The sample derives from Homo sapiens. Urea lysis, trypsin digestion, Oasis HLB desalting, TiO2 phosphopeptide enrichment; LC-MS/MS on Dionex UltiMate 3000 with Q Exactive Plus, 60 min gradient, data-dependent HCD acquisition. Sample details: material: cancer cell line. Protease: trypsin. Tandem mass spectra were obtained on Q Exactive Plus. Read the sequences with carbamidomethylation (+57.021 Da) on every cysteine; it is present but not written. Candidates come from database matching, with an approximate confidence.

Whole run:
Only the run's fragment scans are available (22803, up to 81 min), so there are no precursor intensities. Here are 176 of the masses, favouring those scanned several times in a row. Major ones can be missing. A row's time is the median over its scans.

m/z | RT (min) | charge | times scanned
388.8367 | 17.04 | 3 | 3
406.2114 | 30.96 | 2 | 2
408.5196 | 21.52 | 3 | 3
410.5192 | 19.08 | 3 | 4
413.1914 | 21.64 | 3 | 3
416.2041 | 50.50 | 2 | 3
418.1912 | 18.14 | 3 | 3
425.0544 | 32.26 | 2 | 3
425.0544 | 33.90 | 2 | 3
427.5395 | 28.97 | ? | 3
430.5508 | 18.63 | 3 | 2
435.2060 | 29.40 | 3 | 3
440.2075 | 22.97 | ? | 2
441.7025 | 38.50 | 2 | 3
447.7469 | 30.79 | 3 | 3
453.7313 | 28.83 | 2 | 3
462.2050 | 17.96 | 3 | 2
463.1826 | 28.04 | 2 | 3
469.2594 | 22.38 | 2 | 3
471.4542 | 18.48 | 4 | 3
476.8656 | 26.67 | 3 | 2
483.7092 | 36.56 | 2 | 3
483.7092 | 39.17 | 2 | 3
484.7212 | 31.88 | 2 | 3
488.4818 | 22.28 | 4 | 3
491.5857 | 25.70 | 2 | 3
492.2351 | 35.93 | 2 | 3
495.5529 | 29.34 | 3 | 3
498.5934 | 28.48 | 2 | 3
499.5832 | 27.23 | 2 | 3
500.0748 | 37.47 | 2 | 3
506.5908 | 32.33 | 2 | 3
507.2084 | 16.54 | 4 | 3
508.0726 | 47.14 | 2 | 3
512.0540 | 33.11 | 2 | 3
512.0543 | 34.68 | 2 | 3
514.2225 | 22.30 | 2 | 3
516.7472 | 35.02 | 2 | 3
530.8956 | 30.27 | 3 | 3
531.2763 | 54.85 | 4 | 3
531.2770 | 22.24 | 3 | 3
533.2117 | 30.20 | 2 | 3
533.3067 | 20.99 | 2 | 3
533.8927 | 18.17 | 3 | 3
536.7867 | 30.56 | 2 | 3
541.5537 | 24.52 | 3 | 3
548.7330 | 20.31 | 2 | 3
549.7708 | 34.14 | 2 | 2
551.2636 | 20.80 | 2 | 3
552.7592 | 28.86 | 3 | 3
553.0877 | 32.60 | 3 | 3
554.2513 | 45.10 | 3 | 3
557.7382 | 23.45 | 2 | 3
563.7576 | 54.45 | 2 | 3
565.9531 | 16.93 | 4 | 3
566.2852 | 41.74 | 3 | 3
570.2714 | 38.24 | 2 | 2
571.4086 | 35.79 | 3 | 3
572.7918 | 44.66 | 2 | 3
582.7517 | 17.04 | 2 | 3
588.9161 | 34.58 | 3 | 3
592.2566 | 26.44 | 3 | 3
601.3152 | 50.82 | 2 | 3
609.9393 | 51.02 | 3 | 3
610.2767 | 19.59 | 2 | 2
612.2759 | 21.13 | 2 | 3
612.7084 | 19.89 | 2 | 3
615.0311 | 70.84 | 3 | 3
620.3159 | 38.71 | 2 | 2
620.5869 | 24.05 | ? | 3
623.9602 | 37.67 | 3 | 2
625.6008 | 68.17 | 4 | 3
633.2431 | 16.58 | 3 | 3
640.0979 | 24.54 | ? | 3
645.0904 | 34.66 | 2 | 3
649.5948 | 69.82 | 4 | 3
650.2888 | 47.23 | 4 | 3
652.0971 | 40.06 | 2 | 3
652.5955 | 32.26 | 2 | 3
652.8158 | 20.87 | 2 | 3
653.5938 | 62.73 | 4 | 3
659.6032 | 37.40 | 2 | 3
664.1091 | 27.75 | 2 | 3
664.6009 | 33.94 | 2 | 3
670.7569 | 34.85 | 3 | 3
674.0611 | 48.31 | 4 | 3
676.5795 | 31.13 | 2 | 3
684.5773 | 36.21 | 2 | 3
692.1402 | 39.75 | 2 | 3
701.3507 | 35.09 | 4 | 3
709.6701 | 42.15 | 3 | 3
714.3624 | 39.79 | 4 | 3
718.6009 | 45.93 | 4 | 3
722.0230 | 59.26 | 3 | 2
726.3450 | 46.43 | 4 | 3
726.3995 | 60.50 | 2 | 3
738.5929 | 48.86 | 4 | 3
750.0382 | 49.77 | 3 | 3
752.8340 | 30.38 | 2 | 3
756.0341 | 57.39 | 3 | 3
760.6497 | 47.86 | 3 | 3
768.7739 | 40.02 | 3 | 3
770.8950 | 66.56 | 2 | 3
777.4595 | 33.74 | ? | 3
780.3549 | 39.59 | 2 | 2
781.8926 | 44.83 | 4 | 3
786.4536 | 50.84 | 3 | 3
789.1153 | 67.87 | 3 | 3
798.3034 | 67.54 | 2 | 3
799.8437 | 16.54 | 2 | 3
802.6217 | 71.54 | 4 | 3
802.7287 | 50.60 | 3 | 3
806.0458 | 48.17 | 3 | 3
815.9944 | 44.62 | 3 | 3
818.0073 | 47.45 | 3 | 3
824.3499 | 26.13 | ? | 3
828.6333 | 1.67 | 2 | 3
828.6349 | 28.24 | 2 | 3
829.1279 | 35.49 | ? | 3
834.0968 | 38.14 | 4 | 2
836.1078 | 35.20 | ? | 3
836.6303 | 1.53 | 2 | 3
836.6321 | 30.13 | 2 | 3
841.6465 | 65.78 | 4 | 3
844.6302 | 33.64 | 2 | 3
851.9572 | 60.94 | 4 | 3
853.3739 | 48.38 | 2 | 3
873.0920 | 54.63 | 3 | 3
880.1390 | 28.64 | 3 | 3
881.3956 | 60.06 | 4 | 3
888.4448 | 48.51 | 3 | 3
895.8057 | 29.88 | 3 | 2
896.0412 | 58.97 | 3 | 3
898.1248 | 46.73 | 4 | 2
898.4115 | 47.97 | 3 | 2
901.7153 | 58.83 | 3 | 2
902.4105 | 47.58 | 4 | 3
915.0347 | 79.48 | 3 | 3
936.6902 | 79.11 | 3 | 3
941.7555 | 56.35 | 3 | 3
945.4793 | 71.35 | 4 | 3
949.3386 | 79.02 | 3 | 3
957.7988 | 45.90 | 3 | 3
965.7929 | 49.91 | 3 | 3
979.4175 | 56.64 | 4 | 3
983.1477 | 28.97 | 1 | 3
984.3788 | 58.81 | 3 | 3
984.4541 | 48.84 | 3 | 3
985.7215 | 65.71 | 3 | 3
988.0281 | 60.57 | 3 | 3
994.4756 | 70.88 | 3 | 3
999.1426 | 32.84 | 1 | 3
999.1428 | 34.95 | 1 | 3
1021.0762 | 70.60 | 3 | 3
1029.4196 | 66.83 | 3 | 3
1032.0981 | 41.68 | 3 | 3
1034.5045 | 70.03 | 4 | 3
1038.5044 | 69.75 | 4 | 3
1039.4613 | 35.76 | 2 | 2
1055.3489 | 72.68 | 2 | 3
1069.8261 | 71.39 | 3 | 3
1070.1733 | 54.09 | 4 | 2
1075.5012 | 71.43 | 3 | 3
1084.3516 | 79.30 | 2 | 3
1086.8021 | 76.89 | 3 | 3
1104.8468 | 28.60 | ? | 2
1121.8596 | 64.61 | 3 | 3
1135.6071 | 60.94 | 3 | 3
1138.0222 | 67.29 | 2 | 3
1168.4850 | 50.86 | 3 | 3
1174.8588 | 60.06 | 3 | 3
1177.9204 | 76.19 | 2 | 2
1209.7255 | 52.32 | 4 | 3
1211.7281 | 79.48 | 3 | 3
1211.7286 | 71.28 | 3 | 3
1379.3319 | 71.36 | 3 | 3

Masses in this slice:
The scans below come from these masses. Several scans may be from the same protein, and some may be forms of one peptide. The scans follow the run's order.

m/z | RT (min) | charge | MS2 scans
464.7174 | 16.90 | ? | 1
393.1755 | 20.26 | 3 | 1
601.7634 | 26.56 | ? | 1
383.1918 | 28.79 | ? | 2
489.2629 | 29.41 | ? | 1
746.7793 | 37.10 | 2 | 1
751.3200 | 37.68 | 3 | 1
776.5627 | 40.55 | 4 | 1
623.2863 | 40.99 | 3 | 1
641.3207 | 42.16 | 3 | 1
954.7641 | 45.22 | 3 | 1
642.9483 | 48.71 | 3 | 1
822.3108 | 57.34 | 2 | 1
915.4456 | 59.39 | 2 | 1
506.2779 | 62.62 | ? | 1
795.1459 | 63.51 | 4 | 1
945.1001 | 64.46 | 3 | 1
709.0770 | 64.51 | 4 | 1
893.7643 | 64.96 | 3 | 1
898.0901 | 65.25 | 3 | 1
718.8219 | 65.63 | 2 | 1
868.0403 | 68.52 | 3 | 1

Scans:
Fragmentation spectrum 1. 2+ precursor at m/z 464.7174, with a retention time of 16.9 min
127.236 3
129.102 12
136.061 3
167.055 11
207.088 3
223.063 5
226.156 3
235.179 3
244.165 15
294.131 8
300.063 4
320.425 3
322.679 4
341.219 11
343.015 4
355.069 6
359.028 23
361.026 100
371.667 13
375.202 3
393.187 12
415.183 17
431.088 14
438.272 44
Matches: {"VSHS(ph)PPPK": 0.99}
Source protein: Serine/arginine repetitive matrix protein 1 (SRRM1, Q8IYB3)
Labelled peaks:
129.102 → y1-H2O
226.156 → y2-H2O
244.165 → y2
294.131 → y5-H2O^2
322.679 → y6-H3PO4^2
341.219 → y3
371.667 → y6^2
393.187 → b4-H3PO4
415.183 → y7^2
438.272 → y4

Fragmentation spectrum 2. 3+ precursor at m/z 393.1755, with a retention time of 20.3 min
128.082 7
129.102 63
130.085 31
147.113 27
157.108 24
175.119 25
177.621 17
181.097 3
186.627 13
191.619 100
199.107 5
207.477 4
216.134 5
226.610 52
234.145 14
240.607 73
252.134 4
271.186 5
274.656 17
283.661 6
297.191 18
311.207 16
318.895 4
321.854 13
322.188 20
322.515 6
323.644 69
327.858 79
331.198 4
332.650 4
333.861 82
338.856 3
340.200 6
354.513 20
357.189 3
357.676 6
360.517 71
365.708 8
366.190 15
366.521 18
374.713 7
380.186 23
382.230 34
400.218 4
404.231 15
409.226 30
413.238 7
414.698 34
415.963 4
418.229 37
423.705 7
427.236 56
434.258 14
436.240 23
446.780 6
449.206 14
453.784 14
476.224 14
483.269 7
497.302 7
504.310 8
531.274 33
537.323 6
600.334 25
Matches: {"RRS(ph)PS(ph)LSSK": 0.80, "RRS(ph)PSLS(ph)SK": 0.20}
Positional isomers that this scan does not fully resolve.
Source protein: Serine/arginine repetitive matrix protein 1 (SRRM1, Q8IYB3)
Labelled peaks under the best match:
129.102 → y1-H2O
130.085 → y1-NH3
147.113 → y1
157.108 → b2^2
191.619 → b3-H3PO4^2
216.134 → y2-H2O
234.145 → y2
240.607 → b3^2
323.644 → b5-H3PO4^2
360.517 → precursor-H3PO4^3
380.186 → b6-H3PO4^2
382.230 → b3-H3PO4
423.705 → b7-H3PO4^2
434.258 → y4
600.334 → y6-H3PO4

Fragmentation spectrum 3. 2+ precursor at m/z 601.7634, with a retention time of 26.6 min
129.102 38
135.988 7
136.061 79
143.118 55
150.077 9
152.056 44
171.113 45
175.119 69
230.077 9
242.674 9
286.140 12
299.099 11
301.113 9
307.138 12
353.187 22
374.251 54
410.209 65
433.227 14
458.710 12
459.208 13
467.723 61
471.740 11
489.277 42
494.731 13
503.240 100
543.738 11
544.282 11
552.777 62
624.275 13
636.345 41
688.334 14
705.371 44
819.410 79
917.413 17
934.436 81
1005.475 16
Matches: {"VADNS(ph)FDAKR": 0.99}
Source protein: Nucleolar and coiled-body phosphoprotein 1 (NOLC1, Q14978)
Labelled peaks:
143.118 → a2
171.113 → b2
175.119 → y1
230.077 → DN internal
286.140 → b3
301.113 → ADN internal
353.187 → y6-H3PO4^2
374.251 → y3
410.209 → y7-H3PO4^2
467.723 → y8-H3PO4^2
489.277 → y4
503.240 → y9-H3PO4^2
552.777 → precursor-H3PO4^2
636.345 → y5
705.371 → y6-H3PO4
819.410 → y7-H3PO4
934.436 → y8-H3PO4
1005.475 → y9-H3PO4

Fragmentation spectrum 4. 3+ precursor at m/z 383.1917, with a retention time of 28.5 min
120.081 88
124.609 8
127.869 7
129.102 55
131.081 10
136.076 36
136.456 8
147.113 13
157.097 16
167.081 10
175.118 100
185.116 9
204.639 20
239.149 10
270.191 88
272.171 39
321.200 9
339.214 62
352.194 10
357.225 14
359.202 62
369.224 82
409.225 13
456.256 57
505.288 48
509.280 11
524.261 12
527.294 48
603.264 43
Matches: {"RLS(ph)PSASPPR": 0.55, "RLSPS(ph)ASPPR": 0.45}
Positional isomers that this scan does not fully resolve.
Source protein: Serine/arginine repetitive matrix protein 1 (SRRM1, Q8IYB3)
Labelled peaks under the best match:
175.118 → y1
185.116 → y3^2
270.191 → b2
272.171 → y2
339.214 → b3-H3PO4
352.194 → y3-NH3
369.224 → y3
456.256 → y4
509.280 → y5-H2O
527.294 → y5
603.264 → b5-H2O

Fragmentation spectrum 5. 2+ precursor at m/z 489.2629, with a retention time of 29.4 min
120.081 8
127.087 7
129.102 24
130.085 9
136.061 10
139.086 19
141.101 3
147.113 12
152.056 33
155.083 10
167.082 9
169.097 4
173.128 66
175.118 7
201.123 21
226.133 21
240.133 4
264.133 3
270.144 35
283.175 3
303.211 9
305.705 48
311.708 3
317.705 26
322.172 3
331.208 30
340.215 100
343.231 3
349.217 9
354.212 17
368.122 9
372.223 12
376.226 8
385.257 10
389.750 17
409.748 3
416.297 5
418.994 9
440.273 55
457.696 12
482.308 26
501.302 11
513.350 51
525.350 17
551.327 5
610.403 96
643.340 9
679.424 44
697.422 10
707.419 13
Matches: {"TVS(ph)PPIRK": 0.99}
Source protein: LIM domain and actin-binding protein 1 (LIMA1, Q9UHB6)
Labelled peaks:
129.102 → y1-H2O
130.085 → y1-NH3
147.113 → y1
173.128 → a2
201.123 → b2
270.144 → b3-H3PO4
303.211 → y2
305.705 → y5^2
340.215 → y6-H3PO4^2
368.122 → b3
389.750 → y7-H3PO4^2
416.297 → y3
440.273 → precursor-H3PO4^2
513.350 → y4
610.403 → y5
679.424 → y6-H3PO4

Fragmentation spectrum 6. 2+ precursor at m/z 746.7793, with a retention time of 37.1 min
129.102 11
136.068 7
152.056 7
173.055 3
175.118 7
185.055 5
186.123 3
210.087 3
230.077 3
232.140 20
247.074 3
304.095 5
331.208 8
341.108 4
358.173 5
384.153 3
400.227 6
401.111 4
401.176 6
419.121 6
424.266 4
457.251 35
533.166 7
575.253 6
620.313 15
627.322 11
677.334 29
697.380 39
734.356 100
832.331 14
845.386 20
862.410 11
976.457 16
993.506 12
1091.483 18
Matches: {"DGMDNQGGYGS(ph)VGR": 0.99}
Source protein: Heterogeneous nuclear ribonucleoprotein H3 (HNRNPH3, P31942)
Labelled peaks:
173.055 → b2
175.118 → y1
230.077 → DN internal
232.140 → y2
247.074 → MD internal
304.095 → b3
331.208 → y3
400.227 → y4-H3PO4
401.111 → b4-H2O
419.121 → b4
457.251 → y5-H3PO4
533.166 → b5
620.313 → y6-H3PO4
677.334 → y7-H3PO4
734.356 → y8-H3PO4
832.331 → y8
862.410 → y9-H3PO4
976.457 → y10-H3PO4
1091.483 → y11-H3PO4

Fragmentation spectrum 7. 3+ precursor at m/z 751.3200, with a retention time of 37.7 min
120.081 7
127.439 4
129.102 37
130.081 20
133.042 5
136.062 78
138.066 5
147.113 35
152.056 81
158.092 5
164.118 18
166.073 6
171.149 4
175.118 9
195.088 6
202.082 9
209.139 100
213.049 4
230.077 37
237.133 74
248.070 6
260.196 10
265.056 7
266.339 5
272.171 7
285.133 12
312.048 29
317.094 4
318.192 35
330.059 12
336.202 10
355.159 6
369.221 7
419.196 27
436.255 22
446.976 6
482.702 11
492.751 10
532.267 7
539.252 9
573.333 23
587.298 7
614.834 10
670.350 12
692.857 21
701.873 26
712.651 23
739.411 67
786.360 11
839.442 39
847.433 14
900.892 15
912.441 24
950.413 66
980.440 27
Matches: {"HVVSCSSQDS(ph)THCAENLLK": 0.30, "HVVSCS(ph)SQDSTHCAENLLK": 0.20, "HVVSCSS(ph)QDSTHCAENLLK": 0.15, "HVVS(ph)CSSQDSTHCAENLLK": 0.10}
Positional isomers that this scan does not fully resolve.
Source protein: DNA repair protein XRCC1 (XRCC1, P18887), if the peptide is right
Labelled peaks under the best match:
129.102 → y1-H2O
133.042 → immonium C(cam)
147.113 → y1
209.139 → a2
237.133 → b2
260.196 → y2
318.192 → b3-H2O
336.202 → b3
492.751 → y8^2
786.360 → y14-H3PO4^2
847.433 → y7

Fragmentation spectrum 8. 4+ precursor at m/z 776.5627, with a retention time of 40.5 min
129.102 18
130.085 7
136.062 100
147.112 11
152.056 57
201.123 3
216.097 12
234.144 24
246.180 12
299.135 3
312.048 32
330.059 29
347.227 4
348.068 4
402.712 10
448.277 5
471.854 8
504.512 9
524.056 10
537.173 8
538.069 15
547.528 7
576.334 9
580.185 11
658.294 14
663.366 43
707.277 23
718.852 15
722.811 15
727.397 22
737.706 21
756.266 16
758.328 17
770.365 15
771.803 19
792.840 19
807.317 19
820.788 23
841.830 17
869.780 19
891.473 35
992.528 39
Matches: {"RGLRDS(ph)HS(ph)S(ph)EEDEASSQTDLSQTISK": 0.80}
Source protein: Torsin-1A-interacting protein 1 (TOR1AIP1, Q5JTV8), if the peptide is right
Labelled peaks:
129.102 → y1-H2O
130.085 → y1-NH3
147.112 → y1
234.144 → y2
347.227 → y3
402.712 → b7-H3PO4^2
448.277 → y4
537.173 → b12^3
576.334 → y5
580.185 → b13^3
663.366 → y6
756.266 → b12-H3PO4^2
820.788 → b13-H3PO4^2
869.780 → b13^2
891.473 → y8
992.528 → y9

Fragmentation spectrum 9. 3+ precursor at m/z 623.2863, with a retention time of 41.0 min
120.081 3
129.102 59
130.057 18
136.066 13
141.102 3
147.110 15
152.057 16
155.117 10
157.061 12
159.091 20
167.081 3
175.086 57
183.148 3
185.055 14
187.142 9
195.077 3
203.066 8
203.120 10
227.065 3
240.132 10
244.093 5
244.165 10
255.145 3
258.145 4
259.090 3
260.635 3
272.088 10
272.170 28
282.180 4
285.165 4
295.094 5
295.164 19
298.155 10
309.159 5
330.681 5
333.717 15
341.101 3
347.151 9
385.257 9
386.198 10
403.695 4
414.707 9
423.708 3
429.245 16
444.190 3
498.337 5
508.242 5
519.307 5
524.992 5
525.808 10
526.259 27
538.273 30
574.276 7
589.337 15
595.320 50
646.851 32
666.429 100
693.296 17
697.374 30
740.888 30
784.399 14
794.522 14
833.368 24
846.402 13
Matches: {"DSSSTDS(ph)ANEKPALIPR": 0.99}
Source protein: SPATS2-like protein (SPATS2L, Q9NUQ6)
Labelled peaks:
185.055 → b2-H2O
203.066 → b2
255.145 → y2-NH3
272.088 → b3-H2O
272.170 → y2
282.180 → PAL internal
333.717 → y6^2
385.257 → y3
498.337 → y4
519.307 → y9^2
589.337 → y11-H3PO4^2
646.851 → y12-H3PO4^2
666.429 → y6
697.374 → y13-H3PO4^2
740.888 → y14-H3PO4^2
784.399 → y15-H3PO4^2
794.522 → y7

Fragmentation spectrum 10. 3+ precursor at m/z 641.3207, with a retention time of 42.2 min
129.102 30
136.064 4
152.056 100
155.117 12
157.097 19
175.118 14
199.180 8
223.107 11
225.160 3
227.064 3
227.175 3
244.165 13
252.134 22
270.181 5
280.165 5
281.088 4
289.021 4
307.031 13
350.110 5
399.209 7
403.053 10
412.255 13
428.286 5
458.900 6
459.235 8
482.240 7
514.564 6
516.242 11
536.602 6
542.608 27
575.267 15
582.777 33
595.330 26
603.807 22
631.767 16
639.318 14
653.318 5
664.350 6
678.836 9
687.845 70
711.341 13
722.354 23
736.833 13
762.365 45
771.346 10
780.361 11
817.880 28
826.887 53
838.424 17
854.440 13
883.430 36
Matches: {"(carb)-LLETTDRPDGHQNNLR": 0.35}
Source protein: Importin subunit beta-1 (KPNB1, Q14974), if the peptide is right
Labelled peaks:
129.102 → a1
157.097 → b1
175.118 → y1
270.181 → b2
603.807 → y10^2
762.365 → y13^2
817.880 → b14^2
826.887 → y14^2
838.424 → y7
854.440 → b7-H2O
883.430 → y15^2

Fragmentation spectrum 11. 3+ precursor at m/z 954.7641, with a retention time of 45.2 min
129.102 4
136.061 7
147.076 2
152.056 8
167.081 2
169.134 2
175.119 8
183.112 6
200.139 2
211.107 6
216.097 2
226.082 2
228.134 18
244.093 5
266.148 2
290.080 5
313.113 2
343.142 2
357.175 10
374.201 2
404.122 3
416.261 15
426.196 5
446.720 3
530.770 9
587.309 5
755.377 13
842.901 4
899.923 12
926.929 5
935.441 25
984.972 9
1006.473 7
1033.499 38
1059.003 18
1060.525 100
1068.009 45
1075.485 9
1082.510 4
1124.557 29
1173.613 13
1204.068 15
Matches: {"LNECIS(ph)PVANEMNHLPAHSHDLQR": 0.99}
Source protein: Nuclear autoantigen Sp-100 (SP100, P23497)
Labelled peaks:
175.119 → y1
200.139 → a2
211.107 → b2-NH3
216.097 → NE-CO internal
226.082 → NE-H2O internal
228.134 → b2
244.093 → NE internal
266.148 → y4^2
290.080 → EC internal
357.175 → b3
404.122 → NEC internal
416.261 → y3
446.720 → y7^2
530.770 → y9^2
587.309 → y10^2
755.377 → y6
842.901 → y14^2
899.923 → y15^2
926.929 → y16-NH3^2
935.441 → y16^2
984.972 → y17^2
1033.499 → y18^2
1060.525 → y9
1068.009 → y19-H3PO4^2
1124.557 → y20-H3PO4^2
1173.613 → y10

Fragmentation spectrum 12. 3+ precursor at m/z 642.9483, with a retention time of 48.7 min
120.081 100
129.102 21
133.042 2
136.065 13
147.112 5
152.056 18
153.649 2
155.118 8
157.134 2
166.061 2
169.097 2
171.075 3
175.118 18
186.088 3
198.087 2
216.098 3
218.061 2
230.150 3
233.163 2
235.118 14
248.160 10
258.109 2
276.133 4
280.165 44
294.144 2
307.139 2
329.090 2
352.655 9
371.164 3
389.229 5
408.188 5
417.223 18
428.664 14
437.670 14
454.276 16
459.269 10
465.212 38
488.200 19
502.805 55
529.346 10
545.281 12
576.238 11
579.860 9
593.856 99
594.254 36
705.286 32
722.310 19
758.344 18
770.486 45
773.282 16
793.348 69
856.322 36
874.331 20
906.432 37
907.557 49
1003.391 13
Matches: {"KTS(ph)DFNTFLAQEGCTK": 0.65, "KT(ph)SDFNTFLAQEGCTK": 0.35}
Positional isomers that this scan does not fully resolve.
Source protein: Cysteine and histidine-rich domain-containing protein 1 (CHORDC1, Q9UHD1)
Labelled peaks under the best match:
120.081 → immonium F
129.102 → y1-H2O
133.042 → immonium C(cam)
147.112 → y1
198.087 → NT-H2O internal
216.098 → NT internal
230.150 → b2
248.160 → y2
258.109 → QE internal
352.655 → y6-H2O^2
408.188 → y3
428.664 → b7-H2O^2
437.670 → b7^2
465.212 → y4
576.238 → y5-H2O
594.254 → y5
705.286 → y6-NH3
722.310 → y6
773.282 → b6
793.348 → y7
856.322 → b7-H2O
874.331 → b7
906.432 → y8
1003.391 → b8-H2O

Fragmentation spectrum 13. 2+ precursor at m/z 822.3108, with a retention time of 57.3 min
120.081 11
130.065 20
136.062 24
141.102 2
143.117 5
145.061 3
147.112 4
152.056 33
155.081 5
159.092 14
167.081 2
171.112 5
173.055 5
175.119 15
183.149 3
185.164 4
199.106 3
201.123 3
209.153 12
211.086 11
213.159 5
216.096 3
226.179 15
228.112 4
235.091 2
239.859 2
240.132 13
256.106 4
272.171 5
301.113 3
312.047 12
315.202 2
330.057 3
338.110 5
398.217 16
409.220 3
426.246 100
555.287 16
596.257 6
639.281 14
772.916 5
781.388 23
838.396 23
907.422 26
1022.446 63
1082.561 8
Matches: {"GLS(ph)WDS(ph)GPEEPGPR": 0.99}
Source protein: Inositol 1,4,5-triphosphate receptor associated 1 (IRAG1, Q9Y6F6)
Labelled peaks:
143.117 → a2
155.081 → GP internal
159.092 → immonium W
171.112 → b2
175.119 → y1
240.132 → b3-H3PO4
272.171 → y2
338.110 → b3
409.220 → y4-NH3
426.246 → y4
555.287 → y5
781.388 → y7
838.396 → y8
907.422 → y9-H3PO4
1022.446 → y10-H3PO4

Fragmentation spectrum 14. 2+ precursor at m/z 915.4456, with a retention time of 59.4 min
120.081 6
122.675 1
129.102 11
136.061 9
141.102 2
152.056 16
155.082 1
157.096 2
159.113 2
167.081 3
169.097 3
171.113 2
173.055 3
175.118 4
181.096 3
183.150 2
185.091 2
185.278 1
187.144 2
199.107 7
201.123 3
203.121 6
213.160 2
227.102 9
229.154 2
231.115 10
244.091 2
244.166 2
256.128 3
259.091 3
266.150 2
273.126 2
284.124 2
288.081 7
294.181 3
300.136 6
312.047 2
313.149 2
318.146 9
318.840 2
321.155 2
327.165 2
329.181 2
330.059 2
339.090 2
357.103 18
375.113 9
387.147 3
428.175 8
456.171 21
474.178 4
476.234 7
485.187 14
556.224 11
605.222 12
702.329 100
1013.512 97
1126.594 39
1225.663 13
Matches: {"DGDSVMVLPTIPEEEAK": 0.99}
Source protein: Peroxiredoxin-6 (PRDX6, P30041)
Labelled peaks:
129.102 → y1-H2O
171.113 → PT-CO internal
173.055 → b2
181.096 → PT-H2O internal
199.107 → PT internal
201.123 → y2-NH3
203.121 → VM-CO internal
213.160 → VL internal
227.102 → PE internal
231.115 → VM internal
259.091 → EE internal
288.081 → b3
300.136 → SVM-H2O internal
318.146 → SVM internal
329.181 → y3-H2O
357.103 → b4-H2O
375.113 → b4
456.171 → b5-H2O
474.178 → b5
476.234 → y4
485.187 → PEEE internal
556.224 → PEEEA internal
605.222 → b6
702.329 → y6
1013.512 → y9
1126.594 → y10
1225.663 → y11

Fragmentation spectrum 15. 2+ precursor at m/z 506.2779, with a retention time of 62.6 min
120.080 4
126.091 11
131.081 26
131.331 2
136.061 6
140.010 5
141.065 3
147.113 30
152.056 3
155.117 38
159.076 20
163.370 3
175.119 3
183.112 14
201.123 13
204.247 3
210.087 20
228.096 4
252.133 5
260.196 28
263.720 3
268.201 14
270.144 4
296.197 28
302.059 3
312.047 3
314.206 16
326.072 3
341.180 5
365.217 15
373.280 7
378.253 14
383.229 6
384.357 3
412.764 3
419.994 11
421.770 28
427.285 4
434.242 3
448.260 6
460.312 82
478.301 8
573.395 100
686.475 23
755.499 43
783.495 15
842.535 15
Matches: {"ASS(ph)LISLLK": 0.99}
Source protein: Eukaryotic translation initiation factor 4 gamma 2 (EIF4G2, P78344)
Labelled peaks:
131.081 → a2
141.065 → b2-H2O
147.113 → y1
159.076 → b2
183.112 → IS-H2O internal
201.123 → IS internal
228.096 → b3-H3PO4
260.196 → y2
296.197 → LIS-H2O internal
314.206 → LIS internal
326.072 → b3
341.180 → b4-H3PO4
373.280 → y3
378.253 → y7-H3PO4^2
421.770 → y8-H3PO4^2
460.312 → y4
573.395 → y5
686.475 → y6
755.499 → y7-H3PO4
842.535 → y8-H3PO4

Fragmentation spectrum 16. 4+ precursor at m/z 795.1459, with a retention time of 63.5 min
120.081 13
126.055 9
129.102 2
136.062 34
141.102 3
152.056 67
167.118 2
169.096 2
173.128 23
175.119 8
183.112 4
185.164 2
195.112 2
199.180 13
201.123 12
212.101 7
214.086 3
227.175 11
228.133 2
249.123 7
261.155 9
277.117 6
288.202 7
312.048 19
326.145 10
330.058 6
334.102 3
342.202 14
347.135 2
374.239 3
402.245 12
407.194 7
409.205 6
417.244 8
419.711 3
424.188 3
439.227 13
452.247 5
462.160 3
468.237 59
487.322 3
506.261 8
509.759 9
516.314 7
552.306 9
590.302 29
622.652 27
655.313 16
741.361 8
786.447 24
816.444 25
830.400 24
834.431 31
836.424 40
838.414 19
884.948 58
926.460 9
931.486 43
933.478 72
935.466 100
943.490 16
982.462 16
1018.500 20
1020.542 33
Matches: {"LLDYPNNLLSAPPPDVTQLT(ph)PPSHDLNR": 0.90}
Source protein: Ankyrin repeat domain-containing protein 17 (ANKRD17, O75179)
Labelled peaks:
141.102 → AP-CO internal
167.118 → PP-CO internal
169.096 → AP internal
173.128 → LS-CO internal
175.119 → y1
183.112 → LS-H2O internal
195.112 → PP internal
199.180 → a2
201.123 → LS internal
212.101 → PN internal
227.175 → b2
228.133 → NL internal
326.145 → PNN internal
342.202 → b3
402.245 → y3
407.194 → PPPD internal
409.205 → PPDV internal
419.711 → y7^2
439.227 → PNNL internal
468.237 → y8^2
506.261 → PPPDV internal
509.759 → y9-H3PO4^2
655.313 → y17^3
741.361 → y6
830.400 → b7
836.424 → y15-H3PO4^2
838.414 → y7
884.948 → y16-H3PO4^2
926.460 → b8-NH3
933.478 → y17-H3PO4^2
935.466 → y8
943.490 → b8
982.462 → y17^2
1018.500 → y9-H3PO4

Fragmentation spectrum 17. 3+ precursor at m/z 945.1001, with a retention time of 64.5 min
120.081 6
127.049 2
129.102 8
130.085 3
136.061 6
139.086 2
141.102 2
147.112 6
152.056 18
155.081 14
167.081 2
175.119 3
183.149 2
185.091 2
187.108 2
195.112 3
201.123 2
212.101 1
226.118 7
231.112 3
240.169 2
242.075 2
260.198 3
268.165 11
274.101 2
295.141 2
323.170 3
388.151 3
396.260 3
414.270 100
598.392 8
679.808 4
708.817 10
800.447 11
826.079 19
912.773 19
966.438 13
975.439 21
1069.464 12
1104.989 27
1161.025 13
Matches: {"GSDPSTHQRPPS(ph)EMADFLSDAIPGLK": 0.60, "GS(ph)DPSTHQRPPSEMADFLSDAIPGLK": 0.20, "GSDPS(ph)THQRPPSEMADFLSDAIPGLK": 0.05}
Positional isomers that this scan does not fully resolve.
Source protein: TBC1 domain family member 15 (TBC1D15, Q8TC07)
Labelled peaks under the best match:
120.081 → immonium F
127.049 → b2-H2O
129.102 → y1-H2O
130.085 → y1-NH3
147.112 → y1
155.081 → PG internal
167.081 → PS-H2O internal
185.091 → PS internal
195.112 → PP internal
201.123 → LS internal
242.075 → b3-H2O
260.198 → y2
268.165 → IPG internal
274.101 → SDA internal
396.260 → y4-H2O
414.270 → y4
598.392 → y6
679.808 → b13-H3PO4^2
800.447 → y8
966.438 → b9
1069.464 → b20-H3PO4^2
1104.989 → b21-H3PO4^2

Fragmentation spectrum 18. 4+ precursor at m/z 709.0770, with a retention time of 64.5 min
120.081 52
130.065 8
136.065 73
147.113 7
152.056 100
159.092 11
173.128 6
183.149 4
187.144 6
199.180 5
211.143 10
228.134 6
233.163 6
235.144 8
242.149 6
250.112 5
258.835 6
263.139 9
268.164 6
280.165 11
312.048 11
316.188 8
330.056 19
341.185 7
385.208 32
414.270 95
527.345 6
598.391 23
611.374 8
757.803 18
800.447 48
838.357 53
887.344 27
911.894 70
Matches: {"GSDPS(ph)THQRPPSEMADFLSDAIPGLK": 0.30, "GSDPSTHQRPPS(ph)EMADFLSDAIPGLK": 0.25, "GS(ph)DPSTHQRPPSEMADFLSDAIPGLK": 0.20, "GSDPST(ph)HQRPPSEMADFLSDAIPGLK": 0.10}
Positional isomers that this scan does not fully resolve.
Source protein: TBC1 domain family member 15 (TBC1D15, Q8TC07)
Labelled peaks under the best match:
120.081 → immonium F
147.113 → y1
183.149 → IP-CO internal
211.143 → IP internal
268.164 → IPG internal
414.270 → y4
598.391 → y6
800.447 → y8
838.357 → b16-H3PO4^2
887.344 → b16^2
911.894 → b17-H3PO4^2

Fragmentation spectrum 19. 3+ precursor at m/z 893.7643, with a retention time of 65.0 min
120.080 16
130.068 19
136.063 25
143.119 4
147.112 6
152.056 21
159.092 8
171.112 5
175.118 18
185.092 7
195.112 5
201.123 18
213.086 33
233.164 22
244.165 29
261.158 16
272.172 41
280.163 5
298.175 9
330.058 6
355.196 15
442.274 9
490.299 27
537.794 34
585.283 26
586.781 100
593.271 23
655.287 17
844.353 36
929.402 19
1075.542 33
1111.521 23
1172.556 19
Matches: {"GTGLQPGEEELPDIAPPLVT(ph)PDEPK": 0.60}
Source protein: Ubiquitin carboxyl-terminal hydrolase 5 (USP5, P45974), if the peptide is right
Labelled peaks:
147.112 → y1
244.165 → y2
355.196 → y3-H2O
537.794 → y10-H3PO4^2
585.283 → y5
586.781 → y10^2
655.287 → PGEEEL internal
1111.521 → b11
1172.556 → y10

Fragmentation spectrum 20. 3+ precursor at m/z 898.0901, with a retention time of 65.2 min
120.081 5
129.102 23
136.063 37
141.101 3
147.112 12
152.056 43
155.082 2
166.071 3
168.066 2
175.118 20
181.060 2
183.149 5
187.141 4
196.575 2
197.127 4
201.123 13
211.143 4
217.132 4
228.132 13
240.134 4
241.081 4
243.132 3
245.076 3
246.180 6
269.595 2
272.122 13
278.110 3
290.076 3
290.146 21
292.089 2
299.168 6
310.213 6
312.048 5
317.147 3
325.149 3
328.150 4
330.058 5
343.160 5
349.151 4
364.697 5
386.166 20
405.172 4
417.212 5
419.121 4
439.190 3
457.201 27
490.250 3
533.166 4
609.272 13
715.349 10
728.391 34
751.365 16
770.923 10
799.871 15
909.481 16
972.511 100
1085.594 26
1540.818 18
Matches: {"(carb)-DINAYNCEEPTEKLPFPIIDDR": 0.35}
Source protein: Peroxiredoxin-6 (PRDX6, P30041), if the peptide is right
Labelled peaks:
120.081 → immonium F
175.118 → y1
183.149 → LP-CO internal
211.143 → LP internal
228.132 → IN internal
272.122 → b2
278.110 → YN internal
290.146 → y2
299.168 → INA internal
328.150 → EPT internal
349.151 → NAY internal
364.697 → y6^2
386.166 → b3
405.172 → y3
419.121 → CEE internal
439.190 → b4-H2O
457.201 → b4
533.166 → NCEE internal
728.391 → y6
770.923 → y13^2
972.511 → y8
1085.594 → y9
1540.818 → y13

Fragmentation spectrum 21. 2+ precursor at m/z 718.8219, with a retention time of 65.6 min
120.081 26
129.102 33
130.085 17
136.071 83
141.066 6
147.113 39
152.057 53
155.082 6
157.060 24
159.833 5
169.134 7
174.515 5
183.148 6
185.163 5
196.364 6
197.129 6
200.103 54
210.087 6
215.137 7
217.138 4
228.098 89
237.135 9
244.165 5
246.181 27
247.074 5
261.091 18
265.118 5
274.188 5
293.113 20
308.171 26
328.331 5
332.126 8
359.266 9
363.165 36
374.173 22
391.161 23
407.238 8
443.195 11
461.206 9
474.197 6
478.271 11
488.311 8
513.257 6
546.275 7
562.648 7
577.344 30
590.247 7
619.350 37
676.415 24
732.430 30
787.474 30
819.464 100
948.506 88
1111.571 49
Matches: {"SS(ph)AYESLMEIVK": 0.55, "S(ph)SAYESLMEIVK": 0.40}
Positional isomers that this scan does not fully resolve.
Source protein: Importin subunit beta-1 (KPNB1, Q14974)
Labelled peaks under the best match:
129.102 → y1-H2O
130.085 → y1-NH3
147.113 → y1
157.060 → b2-H3PO4
228.098 → b3-H3PO4
246.181 → y2
261.091 → ME internal
265.118 → YE-CO internal
293.113 → YE internal
359.266 → y3
374.173 → LME internal
391.161 → b4-H3PO4
461.206 → ESLM internal
488.311 → y4
619.350 → y5
732.430 → y6
819.464 → y7
948.506 → y8
1111.571 → y9

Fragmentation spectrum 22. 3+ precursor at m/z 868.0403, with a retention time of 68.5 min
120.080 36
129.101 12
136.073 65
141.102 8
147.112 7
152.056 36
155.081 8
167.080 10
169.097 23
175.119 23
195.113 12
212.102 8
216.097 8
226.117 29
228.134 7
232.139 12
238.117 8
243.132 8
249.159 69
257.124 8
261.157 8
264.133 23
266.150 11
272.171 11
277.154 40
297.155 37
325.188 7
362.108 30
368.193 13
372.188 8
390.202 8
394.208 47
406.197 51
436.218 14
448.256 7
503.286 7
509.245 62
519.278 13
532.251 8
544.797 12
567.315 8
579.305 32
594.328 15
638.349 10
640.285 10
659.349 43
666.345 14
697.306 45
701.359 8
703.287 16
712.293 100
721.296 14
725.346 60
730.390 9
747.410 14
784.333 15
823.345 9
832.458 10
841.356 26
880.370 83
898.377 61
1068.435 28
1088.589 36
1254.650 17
Matches: {"YIELFLNSTPGGGS(ph)GMGGSGMGGYGR": 0.40, "YIELFLNST(ph)PGGGSGMGGSGMGGYGR": 0.40, "YIELFLNS(ph)TPGGGSGMGGSGMGGYGR": 0.20}
Positional isomers that this scan does not fully resolve.
Source protein: Heterogeneous nuclear ribonucleoprotein H3 (HNRNPH3, P31942)
Labelled peaks under the best match:
120.080 → immonium F
136.073 → immonium Y
155.081 → PG internal
175.119 → y1
212.102 → PGG internal
228.134 → LN internal
232.139 → y2
243.132 → IE internal
249.159 → a2
261.157 → LF internal
277.154 → b2
372.188 → ELF-H2O internal
390.202 → ELF internal
406.197 → b3
503.286 → IELF internal
509.245 → y5
519.278 → b4
638.349 → a5
640.285 → y6
666.345 → b5
697.306 → y7
712.293 → y17-H3PO4^2
784.333 → y8
823.345 → y9-H2O
841.356 → y9
880.370 → y10-H2O
898.377 → y10
1068.435 → y12-H2O

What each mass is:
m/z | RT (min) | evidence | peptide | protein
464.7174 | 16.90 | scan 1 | VSHS(ph)PPPK | SRRM1
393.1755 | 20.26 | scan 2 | RRS(ph)PS(ph)LSSK (site uncertain) | SRRM1
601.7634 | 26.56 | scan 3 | VADNS(ph)FDAKR | NOLC1
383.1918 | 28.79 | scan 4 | RLS(ph)PSASPPR (site uncertain) | SRRM1
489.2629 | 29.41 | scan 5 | TVS(ph)PPIRK | LIMA1
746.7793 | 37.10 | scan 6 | DGMDNQGGYGS(ph)VGR | HNRNPH3
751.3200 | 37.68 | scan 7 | HVVSCSSQDS(ph)THCAENLLK (only a guess) | XRCC1, if the peptide is right
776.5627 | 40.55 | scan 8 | RGLRDS(ph)HS(ph)S(ph)EEDEASSQTDLSQTISK (uncertain) | TOR1AIP1, if the peptide is right
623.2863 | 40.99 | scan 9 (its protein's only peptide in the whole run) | DSSSTDS(ph)ANEKPALIPR | SPATS2L (rests on one peptide)
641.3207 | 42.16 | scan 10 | (carb)-LLETTDRPDGHQNNLR (only a guess) | KPNB1, if the peptide is right
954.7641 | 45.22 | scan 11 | LNECIS(ph)PVANEMNHLPAHSHDLQR | SP100
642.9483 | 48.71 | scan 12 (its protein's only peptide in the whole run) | KTS(ph)DFNTFLAQEGCTK (site uncertain) | CHORDC1 (rests on one peptide)
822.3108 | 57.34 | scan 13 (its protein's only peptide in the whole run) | GLS(ph)WDS(ph)GPEEPGPR | IRAG1 (rests on one peptide)
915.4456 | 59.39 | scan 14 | DGDSVMVLPTIPEEEAK | PRDX6
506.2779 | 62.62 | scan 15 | ASS(ph)LISLLK | EIF4G2
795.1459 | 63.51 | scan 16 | LLDYPNNLLSAPPPDVTQLT(ph)PPSHDLNR | ANKRD17
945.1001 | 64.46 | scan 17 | GSDPSTHQRPPS(ph)EMADFLSDAIPGLK (site uncertain) | TBC1D15
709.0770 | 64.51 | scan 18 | GSDPS(ph)THQRPPSEMADFLSDAIPGLK (site uncertain) | TBC1D15
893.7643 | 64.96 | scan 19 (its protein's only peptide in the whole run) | GTGLQPGEEELPDIAPPLVT(ph)PDEPK (uncertain) | USP5, if the peptide is right (rests on one peptide)
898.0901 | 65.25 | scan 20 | (carb)-DINAYNCEEPTEKLPFPIIDDR (only a guess) | PRDX6, if the peptide is right
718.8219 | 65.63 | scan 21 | SS(ph)AYESLMEIVK (site uncertain) | KPNB1
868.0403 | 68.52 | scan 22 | YIELFLNSTPGGGS(ph)GMGGSGMGGYGR (site uncertain) | HNRNPH3

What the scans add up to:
- Scans 1, 2 and 4: 3 peptides of Serine/arginine repetitive matrix protein 1 (SRRM1, Q8IYB3). These scans cover residues 387-396, 635-642 and 651-659 of its 904 residues.
- Scans 6 and 22: 2 peptides of Heterogeneous nuclear ribonucleoprotein H3 (HNRNPH3, P31942). These scans cover residues 262-301 of its 346 residues.